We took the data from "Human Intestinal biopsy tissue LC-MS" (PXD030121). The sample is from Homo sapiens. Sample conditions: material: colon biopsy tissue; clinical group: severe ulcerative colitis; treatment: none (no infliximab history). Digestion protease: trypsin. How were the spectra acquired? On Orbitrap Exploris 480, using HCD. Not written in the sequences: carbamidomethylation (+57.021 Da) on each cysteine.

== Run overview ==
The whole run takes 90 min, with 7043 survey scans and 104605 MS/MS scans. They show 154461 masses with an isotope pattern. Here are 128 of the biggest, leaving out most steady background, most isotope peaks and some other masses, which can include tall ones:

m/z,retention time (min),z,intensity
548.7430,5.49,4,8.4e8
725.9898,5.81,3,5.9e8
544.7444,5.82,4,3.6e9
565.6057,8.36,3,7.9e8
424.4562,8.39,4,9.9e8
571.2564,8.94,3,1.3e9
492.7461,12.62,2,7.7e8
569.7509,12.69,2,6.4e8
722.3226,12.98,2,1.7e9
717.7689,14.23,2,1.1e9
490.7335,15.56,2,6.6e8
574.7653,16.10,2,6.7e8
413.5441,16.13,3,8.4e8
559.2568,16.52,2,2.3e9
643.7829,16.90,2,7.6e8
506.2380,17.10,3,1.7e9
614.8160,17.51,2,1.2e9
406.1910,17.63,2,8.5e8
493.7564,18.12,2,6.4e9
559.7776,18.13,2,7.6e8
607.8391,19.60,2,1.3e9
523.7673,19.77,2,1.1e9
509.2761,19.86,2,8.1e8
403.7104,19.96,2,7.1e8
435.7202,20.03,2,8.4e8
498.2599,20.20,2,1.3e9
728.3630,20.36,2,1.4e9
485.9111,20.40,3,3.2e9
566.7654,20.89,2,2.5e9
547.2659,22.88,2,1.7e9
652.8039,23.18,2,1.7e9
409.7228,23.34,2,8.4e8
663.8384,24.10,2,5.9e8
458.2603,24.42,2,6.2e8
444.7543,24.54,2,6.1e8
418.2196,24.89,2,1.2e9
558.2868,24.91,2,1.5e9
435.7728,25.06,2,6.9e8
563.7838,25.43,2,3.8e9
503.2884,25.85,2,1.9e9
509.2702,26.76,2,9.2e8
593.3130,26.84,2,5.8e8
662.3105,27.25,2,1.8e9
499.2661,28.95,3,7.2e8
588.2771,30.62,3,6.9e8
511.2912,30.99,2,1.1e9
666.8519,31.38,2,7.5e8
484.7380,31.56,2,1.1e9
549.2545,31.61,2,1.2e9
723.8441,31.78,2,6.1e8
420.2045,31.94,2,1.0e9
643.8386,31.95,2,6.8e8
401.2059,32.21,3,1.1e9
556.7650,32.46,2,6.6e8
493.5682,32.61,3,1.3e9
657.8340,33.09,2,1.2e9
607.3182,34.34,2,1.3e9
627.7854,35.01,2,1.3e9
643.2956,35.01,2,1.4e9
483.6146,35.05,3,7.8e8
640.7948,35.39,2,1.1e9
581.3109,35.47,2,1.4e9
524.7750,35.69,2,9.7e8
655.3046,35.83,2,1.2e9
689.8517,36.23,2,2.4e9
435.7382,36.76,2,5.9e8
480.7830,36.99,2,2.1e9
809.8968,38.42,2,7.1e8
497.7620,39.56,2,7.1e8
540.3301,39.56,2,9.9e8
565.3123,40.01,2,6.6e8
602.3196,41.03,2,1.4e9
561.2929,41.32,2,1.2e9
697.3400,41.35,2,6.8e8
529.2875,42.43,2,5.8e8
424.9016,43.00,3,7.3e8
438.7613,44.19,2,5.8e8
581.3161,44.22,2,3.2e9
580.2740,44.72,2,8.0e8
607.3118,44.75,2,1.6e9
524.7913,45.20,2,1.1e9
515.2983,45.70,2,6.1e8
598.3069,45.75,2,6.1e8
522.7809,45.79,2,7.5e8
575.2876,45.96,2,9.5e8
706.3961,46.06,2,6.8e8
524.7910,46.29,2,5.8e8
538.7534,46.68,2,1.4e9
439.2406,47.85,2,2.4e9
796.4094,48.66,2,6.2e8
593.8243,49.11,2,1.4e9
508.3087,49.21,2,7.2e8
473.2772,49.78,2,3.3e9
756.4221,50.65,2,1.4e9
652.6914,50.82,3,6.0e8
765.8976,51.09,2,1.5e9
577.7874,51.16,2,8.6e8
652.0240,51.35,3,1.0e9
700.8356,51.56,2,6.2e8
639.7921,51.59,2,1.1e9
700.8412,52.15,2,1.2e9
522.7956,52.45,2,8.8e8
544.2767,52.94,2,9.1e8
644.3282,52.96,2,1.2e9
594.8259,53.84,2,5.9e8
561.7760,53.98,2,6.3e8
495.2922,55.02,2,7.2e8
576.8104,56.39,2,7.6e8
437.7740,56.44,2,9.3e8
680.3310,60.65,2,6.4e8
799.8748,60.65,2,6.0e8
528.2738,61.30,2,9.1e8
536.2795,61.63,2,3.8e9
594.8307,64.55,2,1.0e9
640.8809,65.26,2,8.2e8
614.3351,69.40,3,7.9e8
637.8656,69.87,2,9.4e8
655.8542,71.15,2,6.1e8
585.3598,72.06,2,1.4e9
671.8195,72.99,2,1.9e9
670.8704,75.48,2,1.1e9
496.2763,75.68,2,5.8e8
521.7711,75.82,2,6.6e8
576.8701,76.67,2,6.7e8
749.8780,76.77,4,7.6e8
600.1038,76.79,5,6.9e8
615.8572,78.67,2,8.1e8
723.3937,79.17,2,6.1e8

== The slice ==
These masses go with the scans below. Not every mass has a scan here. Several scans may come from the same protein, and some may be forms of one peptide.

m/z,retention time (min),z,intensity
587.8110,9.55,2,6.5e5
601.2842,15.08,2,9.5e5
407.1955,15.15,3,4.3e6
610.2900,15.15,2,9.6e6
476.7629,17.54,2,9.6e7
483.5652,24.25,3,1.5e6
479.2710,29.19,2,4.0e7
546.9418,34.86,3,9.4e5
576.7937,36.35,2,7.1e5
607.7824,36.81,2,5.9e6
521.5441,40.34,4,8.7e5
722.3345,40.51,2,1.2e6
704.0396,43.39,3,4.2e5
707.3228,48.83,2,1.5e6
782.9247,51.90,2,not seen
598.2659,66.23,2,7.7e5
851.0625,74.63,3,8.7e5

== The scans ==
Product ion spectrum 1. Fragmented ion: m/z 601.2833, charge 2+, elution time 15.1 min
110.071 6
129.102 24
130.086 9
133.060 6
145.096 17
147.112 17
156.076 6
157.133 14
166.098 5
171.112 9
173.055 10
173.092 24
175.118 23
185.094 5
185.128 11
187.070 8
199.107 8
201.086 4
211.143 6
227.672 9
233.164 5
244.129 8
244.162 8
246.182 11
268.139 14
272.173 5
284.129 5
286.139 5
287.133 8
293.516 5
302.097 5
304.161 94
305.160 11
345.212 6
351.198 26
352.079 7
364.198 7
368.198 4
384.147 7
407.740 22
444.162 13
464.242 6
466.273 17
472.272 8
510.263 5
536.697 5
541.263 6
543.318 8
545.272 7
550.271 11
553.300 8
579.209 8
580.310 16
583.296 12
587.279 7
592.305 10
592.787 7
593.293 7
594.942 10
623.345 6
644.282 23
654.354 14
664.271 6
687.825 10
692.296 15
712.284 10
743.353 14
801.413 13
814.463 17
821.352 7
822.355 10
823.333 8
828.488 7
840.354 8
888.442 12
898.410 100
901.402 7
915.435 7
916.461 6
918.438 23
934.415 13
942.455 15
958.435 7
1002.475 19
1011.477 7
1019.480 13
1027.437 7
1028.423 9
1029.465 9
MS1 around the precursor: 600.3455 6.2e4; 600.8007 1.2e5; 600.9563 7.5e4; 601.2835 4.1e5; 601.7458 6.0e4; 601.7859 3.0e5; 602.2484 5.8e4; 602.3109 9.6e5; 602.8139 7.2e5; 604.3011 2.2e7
Top hit: [-18.0106]-ERLELCDER
Confidence: 0.50
Alternatives: none
Protein: Cytochrome b-c1 complex subunit 6, mitochondrial (UQCRH, P07919), if the peptide is right
What each peak is: y1 (175.118); b2 (268.139); y2-NH3 (287.133); y2 (304.161); b3-NH3 (364.198); b4 (510.263); y4 (579.209); b5 (623.345); y5 (692.296); y6 (821.352); b7 (898.410); y7 (934.415); b8 (1027.437)

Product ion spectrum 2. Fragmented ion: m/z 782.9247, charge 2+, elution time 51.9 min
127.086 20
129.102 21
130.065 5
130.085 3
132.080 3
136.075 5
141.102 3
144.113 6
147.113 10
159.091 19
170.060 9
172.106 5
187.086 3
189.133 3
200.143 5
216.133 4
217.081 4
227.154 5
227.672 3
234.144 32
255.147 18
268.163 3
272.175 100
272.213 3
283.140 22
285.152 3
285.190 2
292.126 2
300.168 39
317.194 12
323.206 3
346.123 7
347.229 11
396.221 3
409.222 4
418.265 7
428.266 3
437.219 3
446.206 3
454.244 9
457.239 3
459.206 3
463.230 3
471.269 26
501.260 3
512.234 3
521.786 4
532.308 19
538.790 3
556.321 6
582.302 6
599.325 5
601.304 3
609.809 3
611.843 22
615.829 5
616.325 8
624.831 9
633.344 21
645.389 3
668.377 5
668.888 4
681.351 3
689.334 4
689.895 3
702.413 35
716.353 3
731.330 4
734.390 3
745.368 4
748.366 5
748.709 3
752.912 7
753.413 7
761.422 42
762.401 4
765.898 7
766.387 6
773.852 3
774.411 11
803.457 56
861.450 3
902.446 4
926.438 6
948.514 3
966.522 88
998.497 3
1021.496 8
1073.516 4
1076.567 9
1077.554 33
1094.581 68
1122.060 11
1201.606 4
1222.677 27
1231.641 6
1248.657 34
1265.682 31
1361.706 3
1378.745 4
Top hit: WIK[+43.0058]QYTGINAISK
Confidence: 0.90
Alternatives: none
Protein: Actin-related protein 3 (ACTR3, P61158)
What each peak is: y1-H2O (129.102); y1-NH3 (130.085); imm Y (136.075); y1 (147.113); imm W (159.091); y2-H2O (216.133); y2 (234.144); a2 (272.175); internal IK[+43.0058] (285.190); internal QY (292.126); b2 (300.168); y3 (347.229); y4 (418.265); b3-NH3 (454.244); internal K[+43.0058]QY (463.230); b3 (471.269); y5 (532.308); y10-H2O++ (538.790); b4-NH3 (582.302); b4 (599.325); b10-NH3++ (601.304); b10++ (609.809); y11-NH3++ (624.831); y11++ (633.344); y6 (645.389); y12++ (689.895); y7 (702.413); b5-NH3 (745.368); b5 (762.401); prec-NH3++ (774.411); y8 (803.457); b7-H2O (902.446); y9-H2O (948.514); y9 (966.522); y10-H2O (1076.567); y10-NH3 (1077.554); y10 (1094.581); b10-NH3 (1201.606); y11-NH3 (1248.657); y11 (1265.682); y12 (1378.745)

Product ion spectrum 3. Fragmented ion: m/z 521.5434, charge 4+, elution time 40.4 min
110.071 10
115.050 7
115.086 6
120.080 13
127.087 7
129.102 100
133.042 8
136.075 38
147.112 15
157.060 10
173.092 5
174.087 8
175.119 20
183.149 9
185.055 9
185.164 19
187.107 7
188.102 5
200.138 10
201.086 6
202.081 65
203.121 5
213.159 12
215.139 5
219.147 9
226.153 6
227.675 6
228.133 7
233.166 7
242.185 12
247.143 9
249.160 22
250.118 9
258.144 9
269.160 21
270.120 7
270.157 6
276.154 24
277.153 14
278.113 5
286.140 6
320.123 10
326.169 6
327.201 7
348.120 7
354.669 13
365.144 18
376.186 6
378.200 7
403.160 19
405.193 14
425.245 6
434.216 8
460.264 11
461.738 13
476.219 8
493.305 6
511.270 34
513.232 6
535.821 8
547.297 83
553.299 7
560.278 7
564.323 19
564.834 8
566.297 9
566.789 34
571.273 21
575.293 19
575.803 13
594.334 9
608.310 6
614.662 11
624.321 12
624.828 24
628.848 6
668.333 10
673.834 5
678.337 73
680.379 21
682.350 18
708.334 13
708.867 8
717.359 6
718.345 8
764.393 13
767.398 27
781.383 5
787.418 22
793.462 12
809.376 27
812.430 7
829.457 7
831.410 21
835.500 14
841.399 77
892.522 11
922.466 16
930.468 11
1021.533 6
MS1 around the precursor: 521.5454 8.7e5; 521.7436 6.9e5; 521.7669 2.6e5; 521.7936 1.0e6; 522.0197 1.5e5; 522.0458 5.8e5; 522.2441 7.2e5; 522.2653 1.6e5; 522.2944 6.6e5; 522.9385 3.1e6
Top hit: LKPK[+43.0058]PIDVQVITHHMQR
Confidence: 0.65
Alternatives: LK[+43.0058]PKPIDVQVITHHMQR, 0.20
Localization is not certain.
Protein: Actin-related protein 3 (ACTR3, P61158)
What each peak is (top candidate): imm H (110.071); y1 (175.119); b2 (242.185); y4++ (286.140); internal PID (326.169); internal VQV (327.201); y5++ (354.669); y6++ (405.193); y3 (434.216); y7++ (461.738); b4-NH3 (493.305); y8++ (511.270); internal PIDVQ (553.299); y9-H2O++ (566.297); y9-NH3++ (566.789); y4 (571.273); y9++ (575.293); b15+++ (594.334); y15+++ (614.662); y10++ (624.828); y11-NH3++ (673.834); y11++ (682.350); y5 (708.334); y13++ (787.418); y6 (809.376); b7 (835.500); y7 (922.466); y8 (1021.533)

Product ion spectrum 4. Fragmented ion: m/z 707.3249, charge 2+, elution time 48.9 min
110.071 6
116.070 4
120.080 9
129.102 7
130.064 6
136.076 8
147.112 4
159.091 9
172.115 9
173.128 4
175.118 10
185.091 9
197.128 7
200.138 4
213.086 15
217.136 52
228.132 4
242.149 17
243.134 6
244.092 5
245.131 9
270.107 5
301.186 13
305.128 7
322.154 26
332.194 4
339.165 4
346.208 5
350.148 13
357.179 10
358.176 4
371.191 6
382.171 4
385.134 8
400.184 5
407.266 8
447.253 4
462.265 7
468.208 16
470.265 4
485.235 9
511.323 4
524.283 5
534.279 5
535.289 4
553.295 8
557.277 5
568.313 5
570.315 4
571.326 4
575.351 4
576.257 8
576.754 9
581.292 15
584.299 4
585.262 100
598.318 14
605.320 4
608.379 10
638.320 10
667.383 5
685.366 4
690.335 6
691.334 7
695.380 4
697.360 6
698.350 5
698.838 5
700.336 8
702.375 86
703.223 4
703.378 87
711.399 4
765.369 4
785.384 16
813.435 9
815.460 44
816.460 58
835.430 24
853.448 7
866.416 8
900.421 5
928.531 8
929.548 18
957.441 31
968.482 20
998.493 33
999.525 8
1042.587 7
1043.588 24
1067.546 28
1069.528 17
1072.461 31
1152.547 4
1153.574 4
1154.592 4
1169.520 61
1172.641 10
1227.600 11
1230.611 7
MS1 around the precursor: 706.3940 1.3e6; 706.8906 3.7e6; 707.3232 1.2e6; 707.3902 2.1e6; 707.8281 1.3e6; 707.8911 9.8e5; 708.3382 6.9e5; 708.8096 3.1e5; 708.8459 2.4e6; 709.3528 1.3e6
Top hit: MIPDGDFNSYVR
Confidence: 0.99
Alternatives: none
Protein: Complement C4-A (C4A, P0C0L4) (or a close relative)
What each peak is: imm F (120.080); imm Y (136.076); y1 (175.118); a2 (217.136); b2 (245.131); internal PDG (270.107); internal PDGD (385.134); y4 (524.283); y10-H2O++ (576.257); y10-NH3++ (576.754); y10++ (585.262); y5 (638.320); y6 (785.384); y7 (900.421); y8 (957.441); y9 (1072.461); y10 (1169.520)

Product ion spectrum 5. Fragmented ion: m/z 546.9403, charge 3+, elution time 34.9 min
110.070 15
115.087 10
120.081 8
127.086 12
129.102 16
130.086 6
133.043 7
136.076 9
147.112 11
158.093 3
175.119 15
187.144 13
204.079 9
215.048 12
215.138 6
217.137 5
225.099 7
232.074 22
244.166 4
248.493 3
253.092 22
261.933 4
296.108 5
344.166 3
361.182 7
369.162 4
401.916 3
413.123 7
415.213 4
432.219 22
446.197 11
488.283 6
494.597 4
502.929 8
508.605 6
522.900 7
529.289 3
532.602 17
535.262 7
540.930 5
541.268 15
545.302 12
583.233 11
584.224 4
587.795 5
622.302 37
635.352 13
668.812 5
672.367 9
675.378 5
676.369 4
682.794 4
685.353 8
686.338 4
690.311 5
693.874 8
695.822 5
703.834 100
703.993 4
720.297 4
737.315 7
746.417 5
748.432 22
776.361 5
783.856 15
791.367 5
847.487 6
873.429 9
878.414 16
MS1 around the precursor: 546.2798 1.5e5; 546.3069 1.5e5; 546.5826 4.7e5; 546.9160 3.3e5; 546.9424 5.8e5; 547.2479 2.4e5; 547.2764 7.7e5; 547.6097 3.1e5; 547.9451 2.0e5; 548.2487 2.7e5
Top hit: DHCVAHK[+43.0058]LFNNLK
Confidence: 0.90
Alternatives: none
Protein: Cytochrome b-c1 complex subunit 6, mitochondrial (UQCRH, P07919) (or a close relative)
What each peak is: imm H (110.070); imm F (120.081); y1-H2O (129.102); y1-NH3 (130.086); imm C(cam) (133.043); y1 (147.112); a2 (225.099); b2 (253.092); b3 (413.123); b7++ (446.197); y4 (488.283); prec-H2O+++ (540.930); prec-NH3+++ (541.268); b5 (583.233); y5 (635.352); y11-NH3++ (685.353); b11++ (690.311); y11++ (693.874); b6 (720.297); y6 (748.432)

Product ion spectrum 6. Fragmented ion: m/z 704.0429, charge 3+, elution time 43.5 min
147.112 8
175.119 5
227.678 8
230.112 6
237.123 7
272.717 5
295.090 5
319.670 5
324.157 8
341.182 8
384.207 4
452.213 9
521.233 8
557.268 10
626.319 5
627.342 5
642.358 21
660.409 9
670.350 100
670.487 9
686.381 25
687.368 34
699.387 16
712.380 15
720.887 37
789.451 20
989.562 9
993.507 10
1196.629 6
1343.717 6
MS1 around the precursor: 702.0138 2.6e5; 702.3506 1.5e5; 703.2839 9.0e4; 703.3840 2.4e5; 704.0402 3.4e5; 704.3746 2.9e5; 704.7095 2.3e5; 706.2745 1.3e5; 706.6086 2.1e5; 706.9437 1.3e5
Top hit: DREVGIPPEQSLETAK[+43.0058]AVK
Confidence: 0.35
Alternatives: none
Protein: Actin-related protein 3 (ACTR3, P61158), if the peptide is right
What each peak is: y1 (147.112); internal PPE (324.157); b7++ (384.207); internal PPEQ (452.213); b5 (557.268); a6 (642.358); y6 (660.409); b6 (670.350); y13-NH3++ (712.380); y13++ (720.887); y7 (789.451); y9 (989.562); b9 (993.507); y12 (1343.717)

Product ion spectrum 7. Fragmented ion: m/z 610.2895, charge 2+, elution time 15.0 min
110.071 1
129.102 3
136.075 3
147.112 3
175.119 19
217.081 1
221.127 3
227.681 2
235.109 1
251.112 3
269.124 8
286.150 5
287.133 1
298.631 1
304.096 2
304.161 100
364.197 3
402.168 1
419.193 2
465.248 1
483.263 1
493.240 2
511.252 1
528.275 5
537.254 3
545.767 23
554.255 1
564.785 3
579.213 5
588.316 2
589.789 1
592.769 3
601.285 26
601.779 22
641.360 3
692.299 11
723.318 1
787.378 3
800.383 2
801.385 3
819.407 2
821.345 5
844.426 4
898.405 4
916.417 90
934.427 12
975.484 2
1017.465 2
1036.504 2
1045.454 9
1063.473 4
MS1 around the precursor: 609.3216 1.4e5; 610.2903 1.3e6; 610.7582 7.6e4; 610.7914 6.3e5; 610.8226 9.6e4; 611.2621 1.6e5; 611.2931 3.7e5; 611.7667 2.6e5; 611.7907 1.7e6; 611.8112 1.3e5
Top hit: ERLELCDER
Confidence: 0.99
Alternatives: none
Protein: Cytochrome b-c1 complex subunit 6, mitochondrial (UQCRH, P07919)
What each peak is: y1 (175.119); b2-NH3 (269.124); b2 (286.150); y2-NH3 (287.133); y2 (304.161); b4-NH3 (511.252); b4 (528.275); y8-NH3++ (537.254); y8++ (545.767); y4 (579.213); prec-H2O++ (601.285); prec-NH3++ (601.779); b5 (641.360); y5 (692.299); b6 (801.385); y6 (821.345); b7-H2O (898.405); b7 (916.417); y7 (934.427); a8 (1017.465); b8 (1045.454)

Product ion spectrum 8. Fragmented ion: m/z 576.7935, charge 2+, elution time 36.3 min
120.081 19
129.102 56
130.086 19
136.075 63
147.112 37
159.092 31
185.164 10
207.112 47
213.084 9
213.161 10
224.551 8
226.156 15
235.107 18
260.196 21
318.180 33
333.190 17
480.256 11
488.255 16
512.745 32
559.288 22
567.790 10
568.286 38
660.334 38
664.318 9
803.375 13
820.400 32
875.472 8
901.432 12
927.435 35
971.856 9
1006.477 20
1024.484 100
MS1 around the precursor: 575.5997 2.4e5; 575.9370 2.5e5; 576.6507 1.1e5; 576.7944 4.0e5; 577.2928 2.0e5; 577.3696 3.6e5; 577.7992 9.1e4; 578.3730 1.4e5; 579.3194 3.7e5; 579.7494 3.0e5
Top hit: KPSSSWFWK
Confidence: 0.99
Alternatives: none
Protein: Gasdermin-D (GSDMD, P57764)
What each peak is: imm F (120.081); y1-H2O (129.102); y1-NH3 (130.086); y1 (147.112); imm W (159.092); b2 (226.156); y2 (333.190); y3 (480.256); y8++ (512.745); prec-H2O++ (567.790); prec-NH3++ (568.286); b7-NH3 (803.375); b7 (820.400); y7 (927.435); b8 (1006.477); y8 (1024.484)

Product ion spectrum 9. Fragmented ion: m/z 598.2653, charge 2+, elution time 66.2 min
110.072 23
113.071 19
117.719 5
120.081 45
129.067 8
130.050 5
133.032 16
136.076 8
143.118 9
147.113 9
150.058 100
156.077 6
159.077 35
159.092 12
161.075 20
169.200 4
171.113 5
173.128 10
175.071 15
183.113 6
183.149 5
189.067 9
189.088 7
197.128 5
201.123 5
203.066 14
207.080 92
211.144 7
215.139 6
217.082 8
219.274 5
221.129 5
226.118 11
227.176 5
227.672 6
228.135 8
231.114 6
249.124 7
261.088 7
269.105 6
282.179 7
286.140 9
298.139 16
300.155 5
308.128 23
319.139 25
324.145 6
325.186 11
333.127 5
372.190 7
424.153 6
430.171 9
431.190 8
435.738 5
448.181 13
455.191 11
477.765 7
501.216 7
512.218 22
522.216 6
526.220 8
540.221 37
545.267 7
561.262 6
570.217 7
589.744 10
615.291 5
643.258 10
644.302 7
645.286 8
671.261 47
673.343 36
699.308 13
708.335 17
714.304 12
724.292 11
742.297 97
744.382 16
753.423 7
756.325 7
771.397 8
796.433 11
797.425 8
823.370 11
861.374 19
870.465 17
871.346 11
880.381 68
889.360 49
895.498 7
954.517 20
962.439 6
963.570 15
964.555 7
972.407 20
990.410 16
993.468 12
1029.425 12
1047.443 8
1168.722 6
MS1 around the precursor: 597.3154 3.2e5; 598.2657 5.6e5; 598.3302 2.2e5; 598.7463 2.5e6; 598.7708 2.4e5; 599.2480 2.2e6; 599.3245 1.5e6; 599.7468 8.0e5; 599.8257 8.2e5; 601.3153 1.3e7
Top hit: DSLGDFIEHY
Confidence: 0.99
Alternatives: none
Protein: Transcriptional regulator protein Pur-beta (PURB, Q96QR8)
What each peak is: imm H (110.072); imm F (120.081); imm Y (136.076); a2 (175.071); b2 (203.066); b3-H2O (298.139); y2 (319.139); y3-H2O (430.171); y3 (448.181); y4 (561.262); y5 (708.335); y6 (823.370); y7 (880.381); y8 (993.468)

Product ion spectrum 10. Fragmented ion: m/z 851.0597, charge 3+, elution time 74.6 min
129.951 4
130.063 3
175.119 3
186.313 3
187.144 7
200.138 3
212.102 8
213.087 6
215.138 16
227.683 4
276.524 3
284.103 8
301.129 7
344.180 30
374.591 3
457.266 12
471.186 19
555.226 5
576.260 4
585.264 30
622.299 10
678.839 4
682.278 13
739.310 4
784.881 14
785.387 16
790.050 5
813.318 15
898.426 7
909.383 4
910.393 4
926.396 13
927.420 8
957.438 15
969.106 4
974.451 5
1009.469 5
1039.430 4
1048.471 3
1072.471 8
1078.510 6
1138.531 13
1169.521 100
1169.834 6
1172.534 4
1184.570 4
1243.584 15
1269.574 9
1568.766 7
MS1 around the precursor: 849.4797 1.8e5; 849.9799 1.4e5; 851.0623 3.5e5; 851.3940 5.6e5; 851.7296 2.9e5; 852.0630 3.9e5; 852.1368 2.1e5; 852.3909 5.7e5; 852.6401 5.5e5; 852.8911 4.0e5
Against scan 4, this peptide measures about 1137.52 Da heavier. Recurring here: that scan's y1, y6, y8, y9, y10 and y10++.
Top hit: TLEIPGNSDPNMIPDGDFNSYVR
Confidence: 0.90
Alternatives: none
Protein: Complement C4-A (C4A, P0C0L4) (or a close relative)
What each peak is: y1 (175.119); a2 (187.144); internal PN (212.102); internal DP (213.087); b2 (215.138); b3 (344.180); b4 (457.266); internal PGNSD (471.186); y10-H2O++ (576.260); y10++ (585.264); y6 (785.387); y8 (957.438); y19-NH3++ (1039.430); y9 (1072.471); b11 (1138.531); y10 (1169.521); b12 (1269.574)

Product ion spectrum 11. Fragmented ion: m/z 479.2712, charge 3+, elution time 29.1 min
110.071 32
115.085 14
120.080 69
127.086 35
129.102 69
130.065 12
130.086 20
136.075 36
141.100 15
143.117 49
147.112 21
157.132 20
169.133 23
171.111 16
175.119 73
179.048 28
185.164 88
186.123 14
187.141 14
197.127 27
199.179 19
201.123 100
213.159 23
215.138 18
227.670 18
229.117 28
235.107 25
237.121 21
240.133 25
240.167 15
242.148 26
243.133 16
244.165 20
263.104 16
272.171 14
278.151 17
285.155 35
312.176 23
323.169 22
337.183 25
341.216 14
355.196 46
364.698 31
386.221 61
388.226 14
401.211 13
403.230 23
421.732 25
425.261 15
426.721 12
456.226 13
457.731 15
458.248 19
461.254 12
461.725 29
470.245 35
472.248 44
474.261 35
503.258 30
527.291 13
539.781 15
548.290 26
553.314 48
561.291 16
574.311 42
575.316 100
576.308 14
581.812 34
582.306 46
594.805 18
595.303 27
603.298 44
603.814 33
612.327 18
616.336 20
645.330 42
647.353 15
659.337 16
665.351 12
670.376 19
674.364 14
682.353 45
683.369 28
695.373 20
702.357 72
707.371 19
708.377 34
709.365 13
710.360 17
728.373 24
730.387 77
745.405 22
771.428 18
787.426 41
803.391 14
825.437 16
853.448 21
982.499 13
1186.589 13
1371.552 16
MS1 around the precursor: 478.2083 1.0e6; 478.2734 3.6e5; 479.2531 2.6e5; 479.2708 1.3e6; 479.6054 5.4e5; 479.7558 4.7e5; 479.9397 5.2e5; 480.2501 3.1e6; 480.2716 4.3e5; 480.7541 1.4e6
Top hit: VLQIEK[+43.0058]EGAIHR
Confidence: 0.90
Alternatives: none
Protein: Complement C4-A (C4A, P0C0L4) (or a close relative)
What each peak is: imm H (110.071); y1 (175.119); a2 (185.164); b2 (213.159); y2 (312.176); b3 (341.216); y3 (425.261); y9-NH3++ (539.781); y9++ (548.290); y5 (553.314); y10-NH3++ (603.814); y10++ (612.327); y6 (682.353); y7 (853.448); y8 (982.499)

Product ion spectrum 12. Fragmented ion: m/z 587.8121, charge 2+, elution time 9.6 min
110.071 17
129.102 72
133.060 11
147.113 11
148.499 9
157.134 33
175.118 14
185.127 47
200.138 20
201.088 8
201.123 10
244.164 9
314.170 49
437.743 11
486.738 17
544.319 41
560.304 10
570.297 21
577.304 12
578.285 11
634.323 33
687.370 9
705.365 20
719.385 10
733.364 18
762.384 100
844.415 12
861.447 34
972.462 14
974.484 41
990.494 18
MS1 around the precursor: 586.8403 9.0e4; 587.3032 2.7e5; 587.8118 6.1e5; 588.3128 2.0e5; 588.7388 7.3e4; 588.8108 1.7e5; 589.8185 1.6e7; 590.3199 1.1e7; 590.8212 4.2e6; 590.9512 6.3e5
Top hit: IAEVGAGGSK[+43.0058]SR
Confidence: 0.85
Alternatives: none
Protein: Transcriptional regulator protein Pur-beta (PURB, Q96QR8)
What each peak is: a2 (157.134); y1 (175.118); b2 (185.127); internal AE (201.088); b3 (314.170); y5 (577.304); y6 (634.323); y7 (705.365); y8 (762.384); y9 (861.447); y10 (990.494)

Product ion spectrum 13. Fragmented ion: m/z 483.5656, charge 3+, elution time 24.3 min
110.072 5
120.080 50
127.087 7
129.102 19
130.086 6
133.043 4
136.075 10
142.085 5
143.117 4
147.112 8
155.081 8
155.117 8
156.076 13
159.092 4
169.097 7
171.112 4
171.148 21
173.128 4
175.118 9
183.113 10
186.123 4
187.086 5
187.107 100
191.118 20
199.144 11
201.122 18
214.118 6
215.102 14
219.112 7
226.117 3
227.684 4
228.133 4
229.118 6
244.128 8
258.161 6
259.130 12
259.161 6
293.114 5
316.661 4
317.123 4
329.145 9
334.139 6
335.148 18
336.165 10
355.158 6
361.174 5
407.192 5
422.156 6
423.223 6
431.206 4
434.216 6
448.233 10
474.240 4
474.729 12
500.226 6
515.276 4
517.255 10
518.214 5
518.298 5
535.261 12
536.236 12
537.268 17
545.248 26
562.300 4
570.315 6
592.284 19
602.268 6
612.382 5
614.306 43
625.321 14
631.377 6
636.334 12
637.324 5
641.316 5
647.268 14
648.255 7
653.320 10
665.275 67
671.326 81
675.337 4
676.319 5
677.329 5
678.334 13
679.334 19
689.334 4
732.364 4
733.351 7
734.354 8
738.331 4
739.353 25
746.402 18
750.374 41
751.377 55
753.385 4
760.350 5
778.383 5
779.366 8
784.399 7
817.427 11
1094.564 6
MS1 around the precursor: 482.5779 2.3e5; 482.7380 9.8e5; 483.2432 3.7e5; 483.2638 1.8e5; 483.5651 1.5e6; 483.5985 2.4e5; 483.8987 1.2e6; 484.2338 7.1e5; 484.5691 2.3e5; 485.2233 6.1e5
Top hit: unassigned

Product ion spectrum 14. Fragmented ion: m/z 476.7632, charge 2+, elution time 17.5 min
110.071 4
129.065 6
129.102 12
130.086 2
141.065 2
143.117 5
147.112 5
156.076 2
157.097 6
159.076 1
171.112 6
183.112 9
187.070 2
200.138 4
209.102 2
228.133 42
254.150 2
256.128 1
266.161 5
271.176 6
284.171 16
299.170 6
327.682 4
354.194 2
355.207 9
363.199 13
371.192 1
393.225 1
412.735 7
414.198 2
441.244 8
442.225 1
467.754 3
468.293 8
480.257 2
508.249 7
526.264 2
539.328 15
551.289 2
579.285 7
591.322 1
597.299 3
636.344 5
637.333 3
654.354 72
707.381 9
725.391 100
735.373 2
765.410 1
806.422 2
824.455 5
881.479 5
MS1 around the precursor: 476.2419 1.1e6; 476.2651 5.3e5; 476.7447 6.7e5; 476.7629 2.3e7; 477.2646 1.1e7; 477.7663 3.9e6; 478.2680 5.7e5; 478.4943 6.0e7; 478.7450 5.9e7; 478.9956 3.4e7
Top hit: QVQELHAK
Confidence: 0.99
Alternatives: none
Protein: Myosin-10 (MYH10, P35580)
What each peak is: imm H (110.071); y1-H2O (129.102); y1-NH3 (130.086); y1 (147.112); a2 (200.138); internal HA (209.102); b2 (228.133); y5++ (299.170); y6-H2O++ (354.194); y3 (355.207); y6++ (363.199); internal QEL (371.192); y7++ (412.735); prec-H2O++ (467.754); y4 (468.293); internal QELH (508.249); y6-H2O (707.381); y6 (725.391); b6 (735.373); b7 (806.422); y7 (824.455)

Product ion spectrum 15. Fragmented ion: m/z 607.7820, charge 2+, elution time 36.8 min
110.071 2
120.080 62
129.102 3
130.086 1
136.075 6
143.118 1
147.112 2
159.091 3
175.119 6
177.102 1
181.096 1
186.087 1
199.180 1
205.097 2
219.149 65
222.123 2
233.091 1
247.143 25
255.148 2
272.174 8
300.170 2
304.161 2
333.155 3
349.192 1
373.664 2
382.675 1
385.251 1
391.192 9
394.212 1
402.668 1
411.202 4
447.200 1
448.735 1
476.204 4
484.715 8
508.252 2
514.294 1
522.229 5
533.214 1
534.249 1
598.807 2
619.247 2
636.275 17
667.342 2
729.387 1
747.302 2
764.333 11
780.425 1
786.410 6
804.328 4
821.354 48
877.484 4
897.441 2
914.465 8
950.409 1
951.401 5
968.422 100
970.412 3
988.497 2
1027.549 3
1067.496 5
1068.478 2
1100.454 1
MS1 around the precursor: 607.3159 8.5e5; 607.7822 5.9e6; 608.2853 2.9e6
Top hit: FVFGQNMSER
Confidence: 0.99
Alternatives: none
Protein: Ran-binding protein 3 (RANBP3, Q9H6Z4)
What each peak is: imm F (120.080); y1 (175.119); internal FG-CO (177.102); internal GQ (186.087); internal FG (205.097); a2 (219.149); b2 (247.143); y2 (304.161); internal FGQ (333.155); y6-H2O++ (373.664); y3 (391.192); b3 (394.212); y7-NH3++ (402.668); internal FGQN (447.200); y8-NH3++ (476.204); y8++ (484.715); y4 (522.229); y9++ (534.249); y5-NH3 (619.247); y5 (636.275); y6-NH3 (747.302); y6 (764.333); y7-NH3 (804.328); y7 (821.354); y8-H2O (950.409); y8-NH3 (951.401); y8 (968.422); y9 (1067.496)

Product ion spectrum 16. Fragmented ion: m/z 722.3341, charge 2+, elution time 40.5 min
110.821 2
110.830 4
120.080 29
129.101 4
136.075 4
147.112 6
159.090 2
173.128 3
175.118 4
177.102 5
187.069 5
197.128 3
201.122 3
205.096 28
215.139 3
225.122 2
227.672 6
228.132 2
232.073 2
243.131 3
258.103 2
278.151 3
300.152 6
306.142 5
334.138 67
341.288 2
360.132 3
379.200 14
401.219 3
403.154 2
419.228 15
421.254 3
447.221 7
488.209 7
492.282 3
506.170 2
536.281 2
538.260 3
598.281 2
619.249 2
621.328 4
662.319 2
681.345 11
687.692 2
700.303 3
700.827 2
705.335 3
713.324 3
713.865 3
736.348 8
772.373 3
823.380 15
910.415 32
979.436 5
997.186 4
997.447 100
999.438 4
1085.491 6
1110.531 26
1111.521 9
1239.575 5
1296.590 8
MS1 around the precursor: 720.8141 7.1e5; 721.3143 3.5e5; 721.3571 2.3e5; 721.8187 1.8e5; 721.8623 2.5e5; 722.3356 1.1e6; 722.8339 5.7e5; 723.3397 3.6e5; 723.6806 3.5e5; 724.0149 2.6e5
Top hit: FGEISSSDEITMK
Confidence: 0.99
Alternatives: none
Protein: Protein DOP1B (DOP1B, Q9Y3R5)
What each peak is: imm F (120.080); y1-H2O (129.101); y1 (147.112); internal IS-CO (173.128); a2 (177.102); internal GE (187.069); internal IT-H2O (197.128); internal IS (201.122); b2 (205.096); internal IT (215.139); internal EI-H2O (225.122); internal EI (243.131); y2 (278.151); internal GEI (300.152); a3 (306.142); b3 (334.138); y3 (379.200); a4 (419.228); b4 (447.221); y4 (492.282); y5 (621.328); prec-H2O++ (713.324); y6 (736.348); y7 (823.380); y8 (910.415); y9-H2O (979.436); y9 (997.447); y10 (1110.531); y11 (1239.575); y12 (1296.590)

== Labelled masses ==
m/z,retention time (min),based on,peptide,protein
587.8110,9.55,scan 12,IAEVGAGGSK[+43.0058]SR,PURB
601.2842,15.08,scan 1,[-18.0106]-ERLELCDER (uncertain),"UQCRH, if the peptide is right"
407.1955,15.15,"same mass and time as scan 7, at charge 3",ERLELCDER,UQCRH
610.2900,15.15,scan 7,ERLELCDER,UQCRH
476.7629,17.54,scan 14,QVQELHAK,MYH10
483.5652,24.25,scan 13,unlabelled,-
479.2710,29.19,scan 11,VLQIEK[+43.0058]EGAIHR,C4A (or a close relative)
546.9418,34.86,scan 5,DHCVAHK[+43.0058]LFNNLK,UQCRH (or a close relative)
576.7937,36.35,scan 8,KPSSSWFWK,GSDMD
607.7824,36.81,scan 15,FVFGQNMSER,RANBP3
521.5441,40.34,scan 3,LKPK[+43.0058]PIDVQVITHHMQR (site uncertain),ACTR3
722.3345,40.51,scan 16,FGEISSSDEITMK,DOP1B
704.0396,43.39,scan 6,DREVGIPPEQSLETAK[+43.0058]AVK (only a guess),"ACTR3, if the peptide is right"
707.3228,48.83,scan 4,MIPDGDFNSYVR,C4A (or a close relative)
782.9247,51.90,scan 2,WIK[+43.0058]QYTGINAISK,ACTR3
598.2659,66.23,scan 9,DSLGDFIEHY,PURB
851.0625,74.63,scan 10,TLEIPGNSDPNMIPDGDFNSYVR,C4A (or a close relative)

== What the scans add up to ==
- Scans 2 and 3: 2 peptides of Actin-related protein 3 (ACTR3, P61158). These scans cover residues 252-264 and 358-374 of its 418 residues. Scan 6 may belong here too.
- Scans 4, 10 and 11: 3 peptides of Complement C4-A (C4A, P0C0L4). These scans cover residues 930-941 and 957-979 of its 1744 residues. Each could also come from a close relative.
- Scans 5 and 7: 2 peptides of Cytochrome b-c1 complex subunit 6, mitochondrial (UQCRH, P07919). These scans cover residues 48-56 and 79-91 of its 91 residues. 1 of the peptides could also come from a close relative. Scan 1 may belong here too.
- Scans 9 and 12: 2 peptides of Transcriptional regulator protein Pur-beta (PURB, Q96QR8). These scans cover residues 61-72 and 85-94 of its 312 residues.